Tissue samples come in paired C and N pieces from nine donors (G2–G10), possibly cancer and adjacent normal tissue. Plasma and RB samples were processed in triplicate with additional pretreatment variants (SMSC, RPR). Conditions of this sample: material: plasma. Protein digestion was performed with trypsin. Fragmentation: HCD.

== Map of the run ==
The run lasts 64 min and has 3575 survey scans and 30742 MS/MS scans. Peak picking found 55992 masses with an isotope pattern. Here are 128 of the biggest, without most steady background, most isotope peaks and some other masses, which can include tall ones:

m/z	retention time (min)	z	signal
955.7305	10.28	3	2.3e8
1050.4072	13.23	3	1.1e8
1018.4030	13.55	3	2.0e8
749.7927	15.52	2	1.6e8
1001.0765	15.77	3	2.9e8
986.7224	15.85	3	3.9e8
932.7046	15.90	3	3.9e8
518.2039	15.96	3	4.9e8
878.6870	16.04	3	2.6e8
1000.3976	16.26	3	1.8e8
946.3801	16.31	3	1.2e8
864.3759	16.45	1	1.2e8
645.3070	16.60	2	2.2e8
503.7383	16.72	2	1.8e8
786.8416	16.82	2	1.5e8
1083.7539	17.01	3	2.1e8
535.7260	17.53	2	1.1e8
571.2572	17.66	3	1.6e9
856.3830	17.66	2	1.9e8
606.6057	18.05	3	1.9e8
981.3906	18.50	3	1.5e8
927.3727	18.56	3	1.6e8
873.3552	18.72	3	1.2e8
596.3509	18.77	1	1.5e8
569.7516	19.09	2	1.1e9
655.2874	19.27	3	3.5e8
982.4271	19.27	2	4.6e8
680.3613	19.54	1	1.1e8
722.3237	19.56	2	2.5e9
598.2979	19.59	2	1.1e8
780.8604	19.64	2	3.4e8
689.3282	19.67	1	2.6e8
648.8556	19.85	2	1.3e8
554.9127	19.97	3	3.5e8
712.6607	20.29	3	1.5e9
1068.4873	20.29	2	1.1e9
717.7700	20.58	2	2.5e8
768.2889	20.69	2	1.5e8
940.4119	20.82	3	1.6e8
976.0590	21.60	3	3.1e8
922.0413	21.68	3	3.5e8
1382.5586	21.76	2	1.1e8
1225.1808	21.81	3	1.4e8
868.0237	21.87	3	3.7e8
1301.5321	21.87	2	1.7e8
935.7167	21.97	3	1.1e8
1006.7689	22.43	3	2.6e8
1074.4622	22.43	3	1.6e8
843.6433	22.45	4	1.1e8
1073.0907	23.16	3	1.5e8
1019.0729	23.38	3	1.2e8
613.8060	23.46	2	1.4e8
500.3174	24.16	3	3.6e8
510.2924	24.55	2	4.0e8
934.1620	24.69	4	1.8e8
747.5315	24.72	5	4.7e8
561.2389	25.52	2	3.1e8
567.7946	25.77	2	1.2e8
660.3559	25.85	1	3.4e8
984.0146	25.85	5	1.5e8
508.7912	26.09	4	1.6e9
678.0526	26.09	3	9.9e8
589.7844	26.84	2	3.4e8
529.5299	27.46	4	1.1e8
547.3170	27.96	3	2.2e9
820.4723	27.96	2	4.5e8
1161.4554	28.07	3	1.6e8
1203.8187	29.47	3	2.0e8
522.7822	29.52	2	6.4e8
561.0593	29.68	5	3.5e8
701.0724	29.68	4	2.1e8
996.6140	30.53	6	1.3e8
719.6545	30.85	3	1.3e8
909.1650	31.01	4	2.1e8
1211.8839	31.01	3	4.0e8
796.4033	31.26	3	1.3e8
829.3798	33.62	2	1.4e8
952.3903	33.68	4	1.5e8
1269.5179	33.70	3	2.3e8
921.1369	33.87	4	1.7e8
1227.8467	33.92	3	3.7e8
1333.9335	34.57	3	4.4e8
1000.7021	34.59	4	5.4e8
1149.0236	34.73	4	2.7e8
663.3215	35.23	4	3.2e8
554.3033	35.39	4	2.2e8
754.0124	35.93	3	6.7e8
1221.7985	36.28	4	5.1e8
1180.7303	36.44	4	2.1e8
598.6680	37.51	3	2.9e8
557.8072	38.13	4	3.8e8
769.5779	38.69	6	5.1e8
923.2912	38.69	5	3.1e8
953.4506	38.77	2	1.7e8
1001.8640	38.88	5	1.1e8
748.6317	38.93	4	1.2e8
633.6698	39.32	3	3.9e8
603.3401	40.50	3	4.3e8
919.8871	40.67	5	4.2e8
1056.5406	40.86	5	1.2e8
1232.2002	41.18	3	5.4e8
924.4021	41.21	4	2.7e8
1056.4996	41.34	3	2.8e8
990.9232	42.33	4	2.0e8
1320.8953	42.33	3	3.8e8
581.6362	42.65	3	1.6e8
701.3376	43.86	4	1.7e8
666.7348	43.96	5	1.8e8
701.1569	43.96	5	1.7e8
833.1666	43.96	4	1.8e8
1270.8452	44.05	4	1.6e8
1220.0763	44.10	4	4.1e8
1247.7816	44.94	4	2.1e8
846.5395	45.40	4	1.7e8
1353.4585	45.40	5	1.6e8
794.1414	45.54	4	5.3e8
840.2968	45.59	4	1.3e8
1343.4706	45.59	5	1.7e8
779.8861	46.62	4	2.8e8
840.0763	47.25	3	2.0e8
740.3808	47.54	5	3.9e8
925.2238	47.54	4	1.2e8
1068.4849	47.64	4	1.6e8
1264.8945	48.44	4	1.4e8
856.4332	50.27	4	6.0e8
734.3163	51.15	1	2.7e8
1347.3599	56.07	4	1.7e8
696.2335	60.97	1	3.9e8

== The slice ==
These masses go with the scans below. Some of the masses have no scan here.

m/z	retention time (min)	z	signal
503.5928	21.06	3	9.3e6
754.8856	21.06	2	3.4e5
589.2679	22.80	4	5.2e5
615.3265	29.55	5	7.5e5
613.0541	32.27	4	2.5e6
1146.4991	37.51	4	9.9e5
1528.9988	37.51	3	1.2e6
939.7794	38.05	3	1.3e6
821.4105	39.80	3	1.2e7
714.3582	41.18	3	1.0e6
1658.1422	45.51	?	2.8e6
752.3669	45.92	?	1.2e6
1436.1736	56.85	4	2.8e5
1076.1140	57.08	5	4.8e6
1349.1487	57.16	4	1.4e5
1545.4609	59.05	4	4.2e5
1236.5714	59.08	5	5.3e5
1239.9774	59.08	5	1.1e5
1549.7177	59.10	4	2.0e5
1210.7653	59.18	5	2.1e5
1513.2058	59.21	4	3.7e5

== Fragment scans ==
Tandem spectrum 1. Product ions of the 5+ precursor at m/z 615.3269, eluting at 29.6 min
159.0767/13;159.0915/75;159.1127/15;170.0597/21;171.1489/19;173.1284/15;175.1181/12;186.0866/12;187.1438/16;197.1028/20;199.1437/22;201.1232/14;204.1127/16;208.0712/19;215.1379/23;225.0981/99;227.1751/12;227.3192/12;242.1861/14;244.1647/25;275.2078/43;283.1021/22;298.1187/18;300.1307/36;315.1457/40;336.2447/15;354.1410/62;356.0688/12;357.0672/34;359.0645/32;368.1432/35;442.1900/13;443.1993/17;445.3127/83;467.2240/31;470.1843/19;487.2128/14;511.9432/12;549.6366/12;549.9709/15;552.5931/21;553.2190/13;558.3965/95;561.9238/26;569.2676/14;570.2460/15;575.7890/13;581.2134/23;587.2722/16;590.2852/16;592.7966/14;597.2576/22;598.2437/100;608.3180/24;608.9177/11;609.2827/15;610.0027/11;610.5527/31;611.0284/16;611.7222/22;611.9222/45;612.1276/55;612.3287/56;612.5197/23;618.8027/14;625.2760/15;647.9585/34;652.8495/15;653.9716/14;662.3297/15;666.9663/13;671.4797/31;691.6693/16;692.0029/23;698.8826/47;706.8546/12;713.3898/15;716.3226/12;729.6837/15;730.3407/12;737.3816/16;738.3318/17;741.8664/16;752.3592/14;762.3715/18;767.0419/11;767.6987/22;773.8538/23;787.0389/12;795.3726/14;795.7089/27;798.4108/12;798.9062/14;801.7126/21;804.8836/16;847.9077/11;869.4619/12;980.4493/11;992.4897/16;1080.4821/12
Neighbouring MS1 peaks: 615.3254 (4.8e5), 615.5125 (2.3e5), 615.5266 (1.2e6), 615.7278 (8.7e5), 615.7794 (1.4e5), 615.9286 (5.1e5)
Peak assignments: 197.1028 -> a2; 225.0981 -> b2; 275.2078 -> y2; 336.2447 -> y6^2; 354.1410 -> b3; 445.3127 -> y4; 467.2240 -> b4; 553.2190 -> int. PC[+57.0215]GHT; 558.3965 -> y5; 561.9238 -> b15^3; 611.7222 -> prec-H2O^5; 611.9222 -> prec-NH3^5; 612.1276 -> prec-NH3^5 13C; 612.3287 -> prec-NH3^5 13C2; 653.9716 -> b17^3; 671.4797 -> y6; 691.6693 -> b18^3; 692.0029 -> b18^3 13C; 729.6837 -> b19^3; 738.3318 -> b13^2; 767.6987 -> b21^3; 773.8538 -> b14^2; 869.4619 -> y24^3; 980.4493 -> b17^2
Candidate: SHELPC[+57.0215]GHTQTVQAHYILNGGTLLGLKK [0.99]

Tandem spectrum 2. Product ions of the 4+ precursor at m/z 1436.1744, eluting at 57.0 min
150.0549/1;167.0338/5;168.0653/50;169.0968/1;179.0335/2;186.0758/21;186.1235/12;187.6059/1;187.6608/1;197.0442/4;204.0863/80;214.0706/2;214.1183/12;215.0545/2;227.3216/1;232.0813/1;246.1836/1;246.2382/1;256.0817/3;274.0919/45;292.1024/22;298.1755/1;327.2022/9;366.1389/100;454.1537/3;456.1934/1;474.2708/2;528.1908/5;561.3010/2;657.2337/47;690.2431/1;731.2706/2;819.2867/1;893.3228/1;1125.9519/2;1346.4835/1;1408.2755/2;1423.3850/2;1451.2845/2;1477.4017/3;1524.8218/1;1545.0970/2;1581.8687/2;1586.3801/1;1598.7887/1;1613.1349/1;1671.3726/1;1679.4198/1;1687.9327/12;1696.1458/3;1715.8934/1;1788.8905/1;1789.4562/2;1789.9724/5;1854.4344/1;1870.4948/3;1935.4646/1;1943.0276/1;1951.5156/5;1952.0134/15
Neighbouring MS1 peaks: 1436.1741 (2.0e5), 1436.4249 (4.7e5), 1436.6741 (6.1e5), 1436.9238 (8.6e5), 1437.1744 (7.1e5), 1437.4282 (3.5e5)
Peak assignments: nothing assigned
Candidate: no peptide assigned

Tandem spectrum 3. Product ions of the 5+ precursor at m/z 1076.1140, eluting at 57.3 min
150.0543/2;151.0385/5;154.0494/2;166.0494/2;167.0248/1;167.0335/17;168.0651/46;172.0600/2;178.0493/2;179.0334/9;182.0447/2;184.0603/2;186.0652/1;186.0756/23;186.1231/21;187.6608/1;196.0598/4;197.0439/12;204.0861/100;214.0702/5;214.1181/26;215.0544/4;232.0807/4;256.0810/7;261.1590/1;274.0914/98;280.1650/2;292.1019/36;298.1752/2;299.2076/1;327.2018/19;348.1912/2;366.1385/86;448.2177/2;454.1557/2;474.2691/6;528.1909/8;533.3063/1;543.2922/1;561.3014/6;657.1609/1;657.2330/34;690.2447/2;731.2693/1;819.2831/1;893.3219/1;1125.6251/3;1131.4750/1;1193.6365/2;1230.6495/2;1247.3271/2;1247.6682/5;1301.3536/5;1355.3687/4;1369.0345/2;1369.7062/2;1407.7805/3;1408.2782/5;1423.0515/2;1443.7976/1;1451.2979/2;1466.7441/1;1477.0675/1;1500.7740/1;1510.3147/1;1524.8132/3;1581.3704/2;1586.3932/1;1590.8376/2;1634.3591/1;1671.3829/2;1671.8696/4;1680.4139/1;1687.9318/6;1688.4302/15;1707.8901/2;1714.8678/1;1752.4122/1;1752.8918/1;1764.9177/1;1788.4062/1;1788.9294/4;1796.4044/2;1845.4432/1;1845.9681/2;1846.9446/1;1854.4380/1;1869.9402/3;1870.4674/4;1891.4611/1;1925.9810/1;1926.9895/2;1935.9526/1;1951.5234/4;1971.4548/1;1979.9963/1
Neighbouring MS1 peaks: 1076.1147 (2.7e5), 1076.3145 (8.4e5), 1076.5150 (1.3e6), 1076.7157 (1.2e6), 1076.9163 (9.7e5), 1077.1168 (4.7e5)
Peak assignments: nothing assigned
Candidate: no peptide assigned

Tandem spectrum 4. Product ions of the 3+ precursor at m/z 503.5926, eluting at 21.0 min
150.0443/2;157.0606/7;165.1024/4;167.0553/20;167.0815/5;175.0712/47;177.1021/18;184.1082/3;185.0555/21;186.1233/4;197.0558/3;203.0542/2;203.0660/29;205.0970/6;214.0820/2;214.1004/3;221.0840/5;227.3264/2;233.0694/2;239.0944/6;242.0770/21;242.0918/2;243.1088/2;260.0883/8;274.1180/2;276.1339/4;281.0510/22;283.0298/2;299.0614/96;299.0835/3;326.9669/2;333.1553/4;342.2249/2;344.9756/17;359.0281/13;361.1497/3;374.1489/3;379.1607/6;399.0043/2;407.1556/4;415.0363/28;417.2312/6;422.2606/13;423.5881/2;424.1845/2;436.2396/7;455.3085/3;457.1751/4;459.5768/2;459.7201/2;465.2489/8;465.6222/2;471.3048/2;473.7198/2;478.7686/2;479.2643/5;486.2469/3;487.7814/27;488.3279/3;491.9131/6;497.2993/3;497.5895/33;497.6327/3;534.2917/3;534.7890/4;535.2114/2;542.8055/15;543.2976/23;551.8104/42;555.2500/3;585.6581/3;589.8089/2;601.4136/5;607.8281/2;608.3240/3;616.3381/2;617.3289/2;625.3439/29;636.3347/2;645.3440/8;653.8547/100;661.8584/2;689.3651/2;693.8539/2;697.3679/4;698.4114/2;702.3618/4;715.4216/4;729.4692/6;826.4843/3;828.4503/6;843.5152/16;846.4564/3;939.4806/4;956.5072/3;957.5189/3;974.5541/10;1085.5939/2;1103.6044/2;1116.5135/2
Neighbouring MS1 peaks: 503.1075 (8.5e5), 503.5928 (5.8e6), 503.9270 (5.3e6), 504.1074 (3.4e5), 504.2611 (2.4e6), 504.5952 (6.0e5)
Peak assignments: 175.0712 -> a2; 177.1021 -> int. GF-CO; 185.0555 -> b2-H2O; 186.1233 -> int. GK; 203.0660 -> b2; 205.0970 -> int. GF; 242.0770 -> b3-H2O; 243.1088 -> int. NQ; 260.0883 -> b3; 276.1339 -> int. FQ; 333.1553 -> int. GFQ; 342.2249 -> int. RGK; 374.1489 -> int. QMN; 379.1607 -> a4; 407.1556 -> b4; 417.2312 -> y10^3; 422.2606 -> y7^2; 436.2396 -> y11^3; 455.3085 -> int. LRGK; 465.2489 -> y12^3; 471.3048 -> y4-NH3; 479.2643 -> y8-NH3^2; 487.7814 -> y8^2; 488.3279 -> y4; 497.5895 -> prec-H2O^3; 535.2114 -> b5; 543.2976 -> y9-NH3^2; 551.8104 -> y9^2; 601.4136 -> y5; 625.3439 -> y10^2; 645.3440 -> y11-NH3^2; 653.8547 -> y11^2; 697.3679 -> y12^2; 729.4692 -> y6; 826.4843 -> y7-NH3; 843.5152 -> y7; 957.5189 -> y8-NH3; 974.5541 -> y8; 1085.5939 -> y9-NH3
Candidate: DSGFQMNQLRGKK [0.99]

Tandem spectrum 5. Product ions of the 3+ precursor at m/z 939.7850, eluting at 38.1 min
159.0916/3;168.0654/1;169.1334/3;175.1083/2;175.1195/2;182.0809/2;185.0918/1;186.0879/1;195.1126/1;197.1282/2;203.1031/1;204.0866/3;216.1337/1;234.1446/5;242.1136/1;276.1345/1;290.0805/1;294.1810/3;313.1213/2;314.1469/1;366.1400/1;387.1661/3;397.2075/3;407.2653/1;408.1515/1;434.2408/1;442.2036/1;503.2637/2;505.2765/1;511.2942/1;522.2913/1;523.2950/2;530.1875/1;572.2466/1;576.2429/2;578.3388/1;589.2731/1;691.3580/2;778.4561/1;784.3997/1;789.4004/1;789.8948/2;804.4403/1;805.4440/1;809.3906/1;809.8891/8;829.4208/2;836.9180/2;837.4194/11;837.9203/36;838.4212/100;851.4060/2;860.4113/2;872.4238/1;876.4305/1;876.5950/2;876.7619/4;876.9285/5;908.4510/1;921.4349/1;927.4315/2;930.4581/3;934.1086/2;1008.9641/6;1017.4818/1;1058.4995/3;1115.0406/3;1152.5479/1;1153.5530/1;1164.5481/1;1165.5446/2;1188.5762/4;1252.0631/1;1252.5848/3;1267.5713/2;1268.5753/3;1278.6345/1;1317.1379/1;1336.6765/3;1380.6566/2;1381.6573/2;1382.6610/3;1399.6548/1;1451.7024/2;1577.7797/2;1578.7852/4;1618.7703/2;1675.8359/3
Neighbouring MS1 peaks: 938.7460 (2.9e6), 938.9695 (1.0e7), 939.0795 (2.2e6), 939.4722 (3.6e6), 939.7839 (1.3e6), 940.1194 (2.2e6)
Peak assignments: 159.0916 -> imm(W); 175.1195 -> y1; 186.0879 -> b2; 276.1345 -> int. QF; 290.0805 -> int. C[+57.0215]E; 314.1469 -> b3; 442.2036 -> b4; 523.2950 -> int. FLVY; 572.2466 -> b5-NH3; 578.3388 -> y4; 589.2731 -> b5; 778.4561 -> y6; 784.3997 -> b7-NH3; 927.4315 -> y16^2; 934.1086 -> prec-NH3^3; 1008.9641 -> y17^2; 1058.4995 -> y18^2; 1115.0406 -> y19^2; 1188.5762 -> y20^2; 1336.6765 -> y12; 1451.7024 -> y13
Candidate: ANQQFLVYC[+57.0215]EIDGSGNGWTVFQKR [0.99]

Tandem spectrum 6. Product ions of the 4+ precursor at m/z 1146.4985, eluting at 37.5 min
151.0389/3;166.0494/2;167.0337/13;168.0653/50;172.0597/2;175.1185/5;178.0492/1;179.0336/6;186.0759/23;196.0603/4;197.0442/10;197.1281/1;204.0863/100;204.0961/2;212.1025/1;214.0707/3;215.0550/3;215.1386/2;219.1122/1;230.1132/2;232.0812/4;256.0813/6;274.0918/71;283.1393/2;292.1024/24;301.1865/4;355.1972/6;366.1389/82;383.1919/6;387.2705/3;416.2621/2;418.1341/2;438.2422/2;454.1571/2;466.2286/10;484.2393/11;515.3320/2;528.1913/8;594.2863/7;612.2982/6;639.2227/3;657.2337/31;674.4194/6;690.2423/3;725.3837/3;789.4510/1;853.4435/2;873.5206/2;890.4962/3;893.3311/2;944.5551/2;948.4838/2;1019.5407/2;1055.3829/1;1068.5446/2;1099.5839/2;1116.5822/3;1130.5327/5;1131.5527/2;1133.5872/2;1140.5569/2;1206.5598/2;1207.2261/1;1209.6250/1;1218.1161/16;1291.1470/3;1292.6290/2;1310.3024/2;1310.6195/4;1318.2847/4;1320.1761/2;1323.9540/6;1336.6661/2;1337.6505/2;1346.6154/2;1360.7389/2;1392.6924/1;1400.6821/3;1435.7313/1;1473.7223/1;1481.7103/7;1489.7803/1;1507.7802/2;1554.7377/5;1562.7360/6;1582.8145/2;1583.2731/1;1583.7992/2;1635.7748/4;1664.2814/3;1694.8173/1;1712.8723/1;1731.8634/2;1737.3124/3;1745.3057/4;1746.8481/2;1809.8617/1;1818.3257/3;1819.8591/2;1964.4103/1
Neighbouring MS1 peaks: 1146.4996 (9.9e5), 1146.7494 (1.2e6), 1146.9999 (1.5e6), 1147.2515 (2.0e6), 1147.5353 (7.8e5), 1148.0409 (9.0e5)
Peak assignments: 168.0653 -> HexNAc-2H2O; 175.1185 -> y1; 186.0759 -> HexNAc-H2O; 204.0863 -> HexNAc; 274.0918 -> NeuAc-H2O; 292.1024 -> NeuAc; 366.1389 -> HexHexNAc; 387.2705 -> y3; 528.1913 -> Hex2HexNAc; 594.2863 -> b6-H2O; 612.2982 -> b6; 657.2337 -> HexHexNAcNeuAc; 674.4194 -> y6; 725.3837 -> b7; 789.4510 -> y7; 853.4435 -> b8; 890.4962 -> y8; 1019.5407 -> y9; 1099.5839 -> b10; 1116.5822 -> Y0^2; 1133.5872 -> y10; 1218.1161 -> Y1^2; 1291.1470 -> Y1+Fuc^2; 1392.6924 -> Y2+Fuc^2; 1400.6821 -> Y3^2; 1481.7103 -> Y4^2; 1489.7803 -> y13-H2O; 1507.7802 -> y13; 1562.7360 -> Y5^2; 1746.8481 -> b16
Candidate: LDAPTNLQFVN[+2350.8304]ETDSTVLVR [0.90]

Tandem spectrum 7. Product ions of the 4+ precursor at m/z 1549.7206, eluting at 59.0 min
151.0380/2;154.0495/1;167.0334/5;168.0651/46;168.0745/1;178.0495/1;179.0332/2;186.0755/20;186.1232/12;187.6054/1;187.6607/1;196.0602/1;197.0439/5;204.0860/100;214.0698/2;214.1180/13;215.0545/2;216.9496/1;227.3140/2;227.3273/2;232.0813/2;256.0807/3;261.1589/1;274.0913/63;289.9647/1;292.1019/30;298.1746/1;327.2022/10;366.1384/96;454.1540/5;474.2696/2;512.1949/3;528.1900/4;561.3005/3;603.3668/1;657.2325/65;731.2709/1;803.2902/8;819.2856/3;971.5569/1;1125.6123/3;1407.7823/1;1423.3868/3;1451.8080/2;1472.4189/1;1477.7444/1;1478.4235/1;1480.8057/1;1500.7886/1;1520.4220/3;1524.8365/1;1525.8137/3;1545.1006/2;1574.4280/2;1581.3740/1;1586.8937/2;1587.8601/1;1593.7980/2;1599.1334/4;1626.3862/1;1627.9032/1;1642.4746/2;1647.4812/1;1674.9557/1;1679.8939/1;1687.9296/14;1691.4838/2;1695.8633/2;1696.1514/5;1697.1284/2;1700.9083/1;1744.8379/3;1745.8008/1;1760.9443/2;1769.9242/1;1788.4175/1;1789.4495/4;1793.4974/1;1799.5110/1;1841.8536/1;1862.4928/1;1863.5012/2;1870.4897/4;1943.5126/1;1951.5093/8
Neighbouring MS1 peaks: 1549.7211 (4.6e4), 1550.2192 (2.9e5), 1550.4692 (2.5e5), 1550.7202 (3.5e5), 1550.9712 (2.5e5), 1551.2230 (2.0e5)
Peak assignments: 168.0651 -> HexNAc-2H2O; 186.0755 -> HexNAc-H2O; 186.1232 -> a2; 204.0860 -> HexNAc; 214.1180 -> b2; 261.1589 -> int. IF; 274.0913 -> NeuAc-H2O; 292.1019 -> NeuAc; 298.1746 -> int. SPL; 327.2022 -> b3; 366.1384 -> HexHexNAc; 474.2696 -> b4; 512.1949 -> HexHexNAcFuc; 528.1900 -> Hex2HexNAc; 561.3005 -> b5; 603.3668 -> y5; 657.2325 -> HexHexNAcNeuAc; 971.5569 -> b9; 1125.6123 -> Y1^3; 1480.8057 -> y14-NH3; 1674.9557 -> b16; 1687.9296 -> Y1^2; 1760.9443 -> Y1+Fuc^2; 1789.4495 -> Y2^2; 1862.4928 -> Y2+Fuc^2; 1870.4897 -> Y3^2; 1951.5093 -> Y4^2
Candidate: NVIFSPLSISTALAFLSLGAHNTTLTEILK with an N-glycan of about 3024 Da, composition not settled [0.90]

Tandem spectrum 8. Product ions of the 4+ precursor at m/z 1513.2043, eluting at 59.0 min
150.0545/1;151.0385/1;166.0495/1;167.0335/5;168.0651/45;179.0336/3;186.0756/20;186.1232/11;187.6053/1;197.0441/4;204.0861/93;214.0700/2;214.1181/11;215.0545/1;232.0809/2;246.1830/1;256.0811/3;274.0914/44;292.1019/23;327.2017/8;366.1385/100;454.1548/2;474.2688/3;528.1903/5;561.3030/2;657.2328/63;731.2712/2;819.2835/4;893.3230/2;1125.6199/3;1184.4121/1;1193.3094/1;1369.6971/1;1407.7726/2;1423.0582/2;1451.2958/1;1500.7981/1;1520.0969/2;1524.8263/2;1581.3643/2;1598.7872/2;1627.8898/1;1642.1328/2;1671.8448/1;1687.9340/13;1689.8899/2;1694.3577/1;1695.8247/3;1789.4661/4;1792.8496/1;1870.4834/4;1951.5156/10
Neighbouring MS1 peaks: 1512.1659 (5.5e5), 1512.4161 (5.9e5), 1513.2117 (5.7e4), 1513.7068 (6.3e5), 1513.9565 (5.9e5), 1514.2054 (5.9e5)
Peak assignments: nothing assigned
Candidate: not identified

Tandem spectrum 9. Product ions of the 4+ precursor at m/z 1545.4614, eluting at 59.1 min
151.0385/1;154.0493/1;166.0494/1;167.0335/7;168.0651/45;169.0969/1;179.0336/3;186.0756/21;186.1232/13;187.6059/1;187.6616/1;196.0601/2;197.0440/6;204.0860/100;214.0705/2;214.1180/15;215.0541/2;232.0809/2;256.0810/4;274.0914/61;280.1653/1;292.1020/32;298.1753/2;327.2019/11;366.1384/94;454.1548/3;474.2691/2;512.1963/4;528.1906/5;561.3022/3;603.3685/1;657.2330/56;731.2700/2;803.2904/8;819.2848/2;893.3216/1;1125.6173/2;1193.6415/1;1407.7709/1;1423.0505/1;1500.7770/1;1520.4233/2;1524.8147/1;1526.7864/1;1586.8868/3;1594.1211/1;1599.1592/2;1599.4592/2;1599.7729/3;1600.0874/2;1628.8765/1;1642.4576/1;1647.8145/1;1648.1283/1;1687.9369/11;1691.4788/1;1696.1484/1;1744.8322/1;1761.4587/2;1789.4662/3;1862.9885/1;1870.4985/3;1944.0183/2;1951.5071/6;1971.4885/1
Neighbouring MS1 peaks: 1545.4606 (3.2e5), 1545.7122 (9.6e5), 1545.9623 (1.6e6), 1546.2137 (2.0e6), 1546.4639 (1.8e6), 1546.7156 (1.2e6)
Peak assignments: nothing assigned
Candidate: not identified

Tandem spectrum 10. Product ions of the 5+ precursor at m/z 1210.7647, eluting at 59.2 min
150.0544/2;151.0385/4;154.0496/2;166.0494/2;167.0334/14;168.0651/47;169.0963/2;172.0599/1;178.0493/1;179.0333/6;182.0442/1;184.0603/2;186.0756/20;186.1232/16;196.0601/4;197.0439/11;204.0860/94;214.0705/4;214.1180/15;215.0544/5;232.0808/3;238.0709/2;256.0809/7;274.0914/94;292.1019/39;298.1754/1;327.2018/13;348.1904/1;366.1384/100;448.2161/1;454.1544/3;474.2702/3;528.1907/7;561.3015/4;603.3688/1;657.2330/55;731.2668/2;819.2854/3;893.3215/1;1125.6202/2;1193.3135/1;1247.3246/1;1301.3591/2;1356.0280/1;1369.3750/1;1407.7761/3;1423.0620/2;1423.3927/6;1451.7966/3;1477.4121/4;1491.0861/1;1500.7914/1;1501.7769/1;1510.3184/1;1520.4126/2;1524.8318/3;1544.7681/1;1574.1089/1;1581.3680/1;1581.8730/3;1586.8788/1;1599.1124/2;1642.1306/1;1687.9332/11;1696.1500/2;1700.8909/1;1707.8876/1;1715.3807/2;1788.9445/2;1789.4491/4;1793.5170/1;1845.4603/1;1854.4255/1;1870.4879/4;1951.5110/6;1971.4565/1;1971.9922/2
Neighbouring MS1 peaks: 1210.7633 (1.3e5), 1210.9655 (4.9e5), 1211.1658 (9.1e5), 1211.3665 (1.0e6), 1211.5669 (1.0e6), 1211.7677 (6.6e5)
Peak assignments: nothing assigned
Candidate: no reliable match

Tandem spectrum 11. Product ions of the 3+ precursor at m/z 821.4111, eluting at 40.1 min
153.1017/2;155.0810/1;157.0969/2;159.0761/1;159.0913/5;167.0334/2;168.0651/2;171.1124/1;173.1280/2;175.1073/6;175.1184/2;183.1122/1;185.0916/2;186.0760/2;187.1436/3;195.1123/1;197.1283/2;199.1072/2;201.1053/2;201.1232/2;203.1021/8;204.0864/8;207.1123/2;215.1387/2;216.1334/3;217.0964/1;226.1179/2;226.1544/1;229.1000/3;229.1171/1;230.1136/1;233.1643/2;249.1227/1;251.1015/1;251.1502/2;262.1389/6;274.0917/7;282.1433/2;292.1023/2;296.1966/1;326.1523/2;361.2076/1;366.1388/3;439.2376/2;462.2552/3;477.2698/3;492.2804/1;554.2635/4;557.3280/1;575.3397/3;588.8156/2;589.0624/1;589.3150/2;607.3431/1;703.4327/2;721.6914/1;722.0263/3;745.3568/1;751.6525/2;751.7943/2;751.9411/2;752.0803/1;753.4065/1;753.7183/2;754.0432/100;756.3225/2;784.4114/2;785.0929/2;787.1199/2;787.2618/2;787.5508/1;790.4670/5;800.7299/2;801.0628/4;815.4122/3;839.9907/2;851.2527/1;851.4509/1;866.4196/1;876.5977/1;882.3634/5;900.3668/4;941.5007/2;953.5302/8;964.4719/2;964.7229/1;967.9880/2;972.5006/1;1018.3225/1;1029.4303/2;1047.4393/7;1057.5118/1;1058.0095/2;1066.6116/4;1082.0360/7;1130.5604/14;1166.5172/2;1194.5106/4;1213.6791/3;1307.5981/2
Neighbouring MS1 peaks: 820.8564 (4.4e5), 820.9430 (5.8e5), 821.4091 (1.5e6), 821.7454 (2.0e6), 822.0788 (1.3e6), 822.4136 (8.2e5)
Peak assignments: 175.1073 -> a2; 185.0916 -> b2-H2O; 203.1021 -> b2; 262.1389 -> y2; 282.1433 -> b3-H2O; 326.1523 -> int. PPM; 361.2076 -> y3; 439.2376 -> int. PPML; 462.2552 -> y4; 477.2698 -> y8^2; 492.2804 -> int. LYSK; 554.2635 -> int. PPMLD; 557.3280 -> y5-H2O; 575.3397 -> y5; 607.3431 -> y10^2; 703.4327 -> y6; 721.6914 -> y19^3; 754.0432 -> y20^3; 790.4670 -> y7; 815.4122 -> prec-H2O^3; 953.5302 -> y8; 967.9880 -> y17^2; 1066.6116 -> y9; 1082.0360 -> y19^2; 1130.5604 -> y20^2; 1213.6791 -> y10
Candidate: TTPPMLDSDGSFFLYSKLTVDK [0.99]

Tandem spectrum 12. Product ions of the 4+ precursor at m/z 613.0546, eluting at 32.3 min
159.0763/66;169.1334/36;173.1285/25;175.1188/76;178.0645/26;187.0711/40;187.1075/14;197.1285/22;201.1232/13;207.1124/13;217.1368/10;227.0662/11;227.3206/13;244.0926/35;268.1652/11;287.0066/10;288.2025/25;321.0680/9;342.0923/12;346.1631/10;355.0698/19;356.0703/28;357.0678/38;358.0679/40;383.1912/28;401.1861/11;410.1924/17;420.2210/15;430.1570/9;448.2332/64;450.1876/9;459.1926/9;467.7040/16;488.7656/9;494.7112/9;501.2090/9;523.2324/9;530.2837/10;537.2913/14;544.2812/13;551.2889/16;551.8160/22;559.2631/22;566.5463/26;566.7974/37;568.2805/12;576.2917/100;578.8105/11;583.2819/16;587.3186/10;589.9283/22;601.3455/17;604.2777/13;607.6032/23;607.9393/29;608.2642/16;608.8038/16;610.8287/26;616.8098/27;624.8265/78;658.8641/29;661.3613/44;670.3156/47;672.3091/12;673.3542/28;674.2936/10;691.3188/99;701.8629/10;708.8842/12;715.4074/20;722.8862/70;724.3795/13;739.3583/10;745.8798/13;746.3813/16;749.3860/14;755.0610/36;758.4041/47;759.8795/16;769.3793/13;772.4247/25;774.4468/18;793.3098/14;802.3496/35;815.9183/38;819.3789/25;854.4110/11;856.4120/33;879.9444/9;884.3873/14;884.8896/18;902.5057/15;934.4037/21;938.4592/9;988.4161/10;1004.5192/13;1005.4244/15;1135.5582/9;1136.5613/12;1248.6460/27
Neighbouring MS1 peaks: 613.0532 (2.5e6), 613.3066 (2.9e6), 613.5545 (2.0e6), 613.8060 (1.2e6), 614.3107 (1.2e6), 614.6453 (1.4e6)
Peak assignments: 159.0763 -> int. AD-CO; 169.1334 -> int. PV-CO; 175.1188 -> y1; 187.0711 -> int. AD; 197.1285 -> int. PV; 244.0926 -> int. DQ; 268.1652 -> int. PVA; 288.2025 -> y2; 346.1631 -> y5^2; 383.1912 -> int. PVAD; 401.1861 -> y6-H2O^2; 410.1924 -> y6^2; 430.1570 -> int. ADQD; 448.2332 -> y3; 459.1926 -> y7-NH3^2; 467.7040 -> y7^2; 494.7112 -> y8-NH3^2; 501.2090 -> b4; 544.2812 -> b14^3; 559.2631 -> y4-NH3; 568.2805 -> b9^2; 576.2917 -> y4; 608.8038 -> prec-NH3^4; 624.8265 -> b10^2; 673.3542 -> b11^2; 674.2936 -> y5-NH3; 691.3188 -> y5; 722.8862 -> b12^2; 724.3795 -> b6-H2O; 758.4041 -> b13^2; 802.3496 -> y6-NH3; 815.9183 -> b14^2; 819.3789 -> y6; 854.4110 -> y14^2; 879.9444 -> b15^2; 934.4037 -> y7; 988.4161 -> y8-NH3; 1004.5192 -> b8; 1135.5582 -> b9; 1136.5613 -> b9 13C; 1248.6460 -> b10
Candidate: FTDHLKYVMLPVADQDQC[+57.0215]IR [0.99]

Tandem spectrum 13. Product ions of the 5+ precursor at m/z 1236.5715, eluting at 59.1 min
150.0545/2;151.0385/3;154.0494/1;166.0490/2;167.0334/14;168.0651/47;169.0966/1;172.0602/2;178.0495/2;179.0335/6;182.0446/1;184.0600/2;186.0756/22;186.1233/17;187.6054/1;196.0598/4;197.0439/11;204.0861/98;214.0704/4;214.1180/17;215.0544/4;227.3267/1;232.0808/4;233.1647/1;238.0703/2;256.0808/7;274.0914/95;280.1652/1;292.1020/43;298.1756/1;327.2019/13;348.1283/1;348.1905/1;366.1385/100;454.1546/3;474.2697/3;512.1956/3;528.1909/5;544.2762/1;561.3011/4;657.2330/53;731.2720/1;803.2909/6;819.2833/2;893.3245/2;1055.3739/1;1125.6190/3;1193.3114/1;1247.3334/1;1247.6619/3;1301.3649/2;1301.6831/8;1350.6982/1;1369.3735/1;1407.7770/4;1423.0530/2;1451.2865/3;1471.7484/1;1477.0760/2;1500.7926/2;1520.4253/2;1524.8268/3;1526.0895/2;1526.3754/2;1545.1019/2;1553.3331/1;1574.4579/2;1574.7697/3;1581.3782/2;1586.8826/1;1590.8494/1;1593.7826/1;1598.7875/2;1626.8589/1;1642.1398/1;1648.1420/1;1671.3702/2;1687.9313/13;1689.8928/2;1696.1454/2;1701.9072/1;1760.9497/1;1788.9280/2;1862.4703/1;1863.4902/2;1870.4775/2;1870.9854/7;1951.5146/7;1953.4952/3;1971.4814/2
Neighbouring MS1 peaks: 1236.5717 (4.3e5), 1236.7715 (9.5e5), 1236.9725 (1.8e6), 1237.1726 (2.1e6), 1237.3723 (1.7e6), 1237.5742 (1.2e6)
Peak assignments: nothing assigned
Candidate: unassigned

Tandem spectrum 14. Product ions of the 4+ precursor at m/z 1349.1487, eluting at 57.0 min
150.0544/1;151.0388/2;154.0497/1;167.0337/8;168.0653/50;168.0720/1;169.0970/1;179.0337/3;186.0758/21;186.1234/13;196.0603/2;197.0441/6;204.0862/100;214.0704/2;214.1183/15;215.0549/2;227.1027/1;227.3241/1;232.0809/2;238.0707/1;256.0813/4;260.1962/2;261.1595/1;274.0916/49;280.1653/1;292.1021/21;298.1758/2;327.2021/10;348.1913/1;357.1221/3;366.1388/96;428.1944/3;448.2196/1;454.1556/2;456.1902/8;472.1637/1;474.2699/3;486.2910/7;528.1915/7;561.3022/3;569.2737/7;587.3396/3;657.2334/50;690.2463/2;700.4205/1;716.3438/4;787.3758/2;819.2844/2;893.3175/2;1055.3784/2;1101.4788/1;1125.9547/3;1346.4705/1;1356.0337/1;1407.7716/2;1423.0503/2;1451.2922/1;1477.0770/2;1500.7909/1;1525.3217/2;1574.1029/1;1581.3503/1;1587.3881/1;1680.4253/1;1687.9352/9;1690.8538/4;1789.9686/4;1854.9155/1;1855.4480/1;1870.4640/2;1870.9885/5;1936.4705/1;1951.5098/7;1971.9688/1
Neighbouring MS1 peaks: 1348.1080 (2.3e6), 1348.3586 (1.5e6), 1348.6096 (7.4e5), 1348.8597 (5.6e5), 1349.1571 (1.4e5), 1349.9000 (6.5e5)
Peak assignments: nothing assigned
Candidate: not identified

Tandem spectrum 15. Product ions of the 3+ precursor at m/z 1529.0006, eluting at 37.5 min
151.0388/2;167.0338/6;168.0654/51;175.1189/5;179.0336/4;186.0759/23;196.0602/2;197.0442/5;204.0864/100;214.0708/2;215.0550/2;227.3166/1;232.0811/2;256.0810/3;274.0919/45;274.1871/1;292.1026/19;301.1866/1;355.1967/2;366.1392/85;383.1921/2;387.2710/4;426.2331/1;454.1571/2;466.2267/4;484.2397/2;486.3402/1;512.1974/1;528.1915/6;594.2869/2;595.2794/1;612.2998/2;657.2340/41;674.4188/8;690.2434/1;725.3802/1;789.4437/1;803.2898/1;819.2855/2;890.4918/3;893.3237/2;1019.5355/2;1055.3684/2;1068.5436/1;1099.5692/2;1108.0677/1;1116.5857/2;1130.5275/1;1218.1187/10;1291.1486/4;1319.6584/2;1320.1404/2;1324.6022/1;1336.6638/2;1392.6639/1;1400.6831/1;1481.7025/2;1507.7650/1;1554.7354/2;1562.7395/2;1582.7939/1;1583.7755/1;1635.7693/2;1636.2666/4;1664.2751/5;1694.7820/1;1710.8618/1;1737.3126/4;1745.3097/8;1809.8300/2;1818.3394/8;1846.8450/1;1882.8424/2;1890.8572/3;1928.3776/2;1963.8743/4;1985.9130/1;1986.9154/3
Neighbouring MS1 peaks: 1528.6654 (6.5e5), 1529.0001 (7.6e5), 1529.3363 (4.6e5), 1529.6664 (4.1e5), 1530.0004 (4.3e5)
Peak assignments: 168.0654 -> HexNAc-2H2O; 175.1189 -> y1; 186.0759 -> HexNAc-H2O; 204.0864 -> HexNAc; 274.0919 -> NeuAc-H2O; 274.1871 -> y2; 292.1026 -> NeuAc; 366.1392 -> HexHexNAc; 387.2710 -> y3; 426.2331 -> int. PTNL; 486.3402 -> y4; 512.1974 -> HexHexNAcFuc; 528.1915 -> Hex2HexNAc; 594.2869 -> b6-H2O; 612.2998 -> b6; 657.2340 -> HexHexNAcNeuAc; 674.4188 -> y6; 725.3802 -> b7; 789.4437 -> y7; 890.4918 -> y8; 1019.5355 -> y9; 1099.5692 -> b10; 1116.5857 -> Y0^2; 1218.1187 -> Y1^2; 1291.1486 -> Y1+Fuc^2; 1319.6584 -> Y2^2; 1400.6831 -> Y3^2; 1481.7025 -> Y4^2; 1507.7650 -> y13; 1562.7395 -> Y5^2
Candidate: LDAPTNLQFVN[+2350.8304]ETDSTVLVR isolated at M+2 [0.90]

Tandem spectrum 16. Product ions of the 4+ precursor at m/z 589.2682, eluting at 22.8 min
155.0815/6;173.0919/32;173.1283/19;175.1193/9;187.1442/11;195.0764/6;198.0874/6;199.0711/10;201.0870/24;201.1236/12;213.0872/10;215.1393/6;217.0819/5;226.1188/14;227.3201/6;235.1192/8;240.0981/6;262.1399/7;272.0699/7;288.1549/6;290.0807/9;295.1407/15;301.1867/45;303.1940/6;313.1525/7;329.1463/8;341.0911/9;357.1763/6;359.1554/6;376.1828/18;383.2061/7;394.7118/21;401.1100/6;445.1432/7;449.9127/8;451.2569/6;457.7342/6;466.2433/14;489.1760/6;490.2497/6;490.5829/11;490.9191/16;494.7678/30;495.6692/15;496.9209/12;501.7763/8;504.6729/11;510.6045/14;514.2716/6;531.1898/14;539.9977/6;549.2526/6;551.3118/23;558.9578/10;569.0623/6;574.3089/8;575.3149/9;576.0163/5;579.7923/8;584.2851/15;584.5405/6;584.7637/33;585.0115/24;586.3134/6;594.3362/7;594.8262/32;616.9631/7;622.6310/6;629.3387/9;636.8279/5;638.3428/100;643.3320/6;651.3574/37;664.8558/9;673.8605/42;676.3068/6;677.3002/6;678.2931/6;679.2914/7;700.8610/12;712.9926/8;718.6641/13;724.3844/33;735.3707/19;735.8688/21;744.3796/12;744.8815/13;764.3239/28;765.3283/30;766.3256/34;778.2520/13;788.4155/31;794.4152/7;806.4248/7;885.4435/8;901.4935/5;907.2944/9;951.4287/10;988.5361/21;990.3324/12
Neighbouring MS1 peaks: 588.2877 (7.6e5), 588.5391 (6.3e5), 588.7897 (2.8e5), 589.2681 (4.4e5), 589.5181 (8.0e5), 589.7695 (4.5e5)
Peak assignments: 173.0919 -> a2; 173.1283 -> int. SI-CO; 175.1193 -> y1; 201.0870 -> b2; 201.1236 -> int. SI; 272.0699 -> int. C[+57.0215]E-H2O; 288.1549 -> int. SSI; 290.0807 -> int. C[+57.0215]E; 329.1463 -> b3; 394.7118 -> y7^2; 451.2569 -> y8^2; 466.2433 -> y4; 489.1760 -> b4; 494.7678 -> y9^2; 551.3118 -> y10^2; 584.7637 -> prec-H2O^4; 585.0115 -> prec-NH3^4; 586.3134 -> y11-NH3^2; 594.3362 -> y5; 594.8262 -> y11^2; 622.6310 -> y17^3; 629.3387 -> y12-H2O^2; 638.3428 -> y12^2; 651.3574 -> y6; 664.8558 -> y13-H2O^2; 673.8605 -> y13^2; 678.2931 -> b19^3; 718.6641 -> y19^3; 724.3844 -> y14^2; 778.2520 -> b6; 788.4155 -> y7; 901.4935 -> y8; 907.2944 -> b7; 988.5361 -> y9; 990.3324 -> b8-H2O
Candidate: AEQC[+57.0215]C[+57.0215]EETASSISLHGKGSFR [0.99]

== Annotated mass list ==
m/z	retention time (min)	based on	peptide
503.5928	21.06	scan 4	DSGFQMNQLRGKK
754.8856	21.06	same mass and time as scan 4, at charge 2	DSGFQMNQLRGKK
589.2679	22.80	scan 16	AEQC[+57.0215]C[+57.0215]EETASSISLHGKGSFR
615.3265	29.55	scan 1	SHELPC[+57.0215]GHTQTVQAHYILNGGTLLGLKK
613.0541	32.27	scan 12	FTDHLKYVMLPVADQDQC[+57.0215]IR
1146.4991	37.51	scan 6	LDAPTNLQFVN[+2350.8304]ETDSTVLVR
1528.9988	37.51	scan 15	LDAPTNLQFVN[+2350.8304]ETDSTVLVR isolated at M+2
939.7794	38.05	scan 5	ANQQFLVYC[+57.0215]EIDGSGNGWTVFQKR
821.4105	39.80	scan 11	TTPPMLDSDGSFFLYSKLTVDK
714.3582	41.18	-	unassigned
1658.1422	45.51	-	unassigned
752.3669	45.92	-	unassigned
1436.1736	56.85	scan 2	unassigned
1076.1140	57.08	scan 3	unassigned
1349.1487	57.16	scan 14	unassigned
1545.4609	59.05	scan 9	unassigned
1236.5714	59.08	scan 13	unassigned
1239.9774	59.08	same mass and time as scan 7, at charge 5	NVIFSPLSISTALAFLSLGAHNTTLTEILK, glycosylated (about 3024 Da of glycan, composition uncertain)
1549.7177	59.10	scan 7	NVIFSPLSISTALAFLSLGAHNTTLTEILK with an N-glycan of about 3024 Da, composition not settled
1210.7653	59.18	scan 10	unassigned
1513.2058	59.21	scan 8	unassigned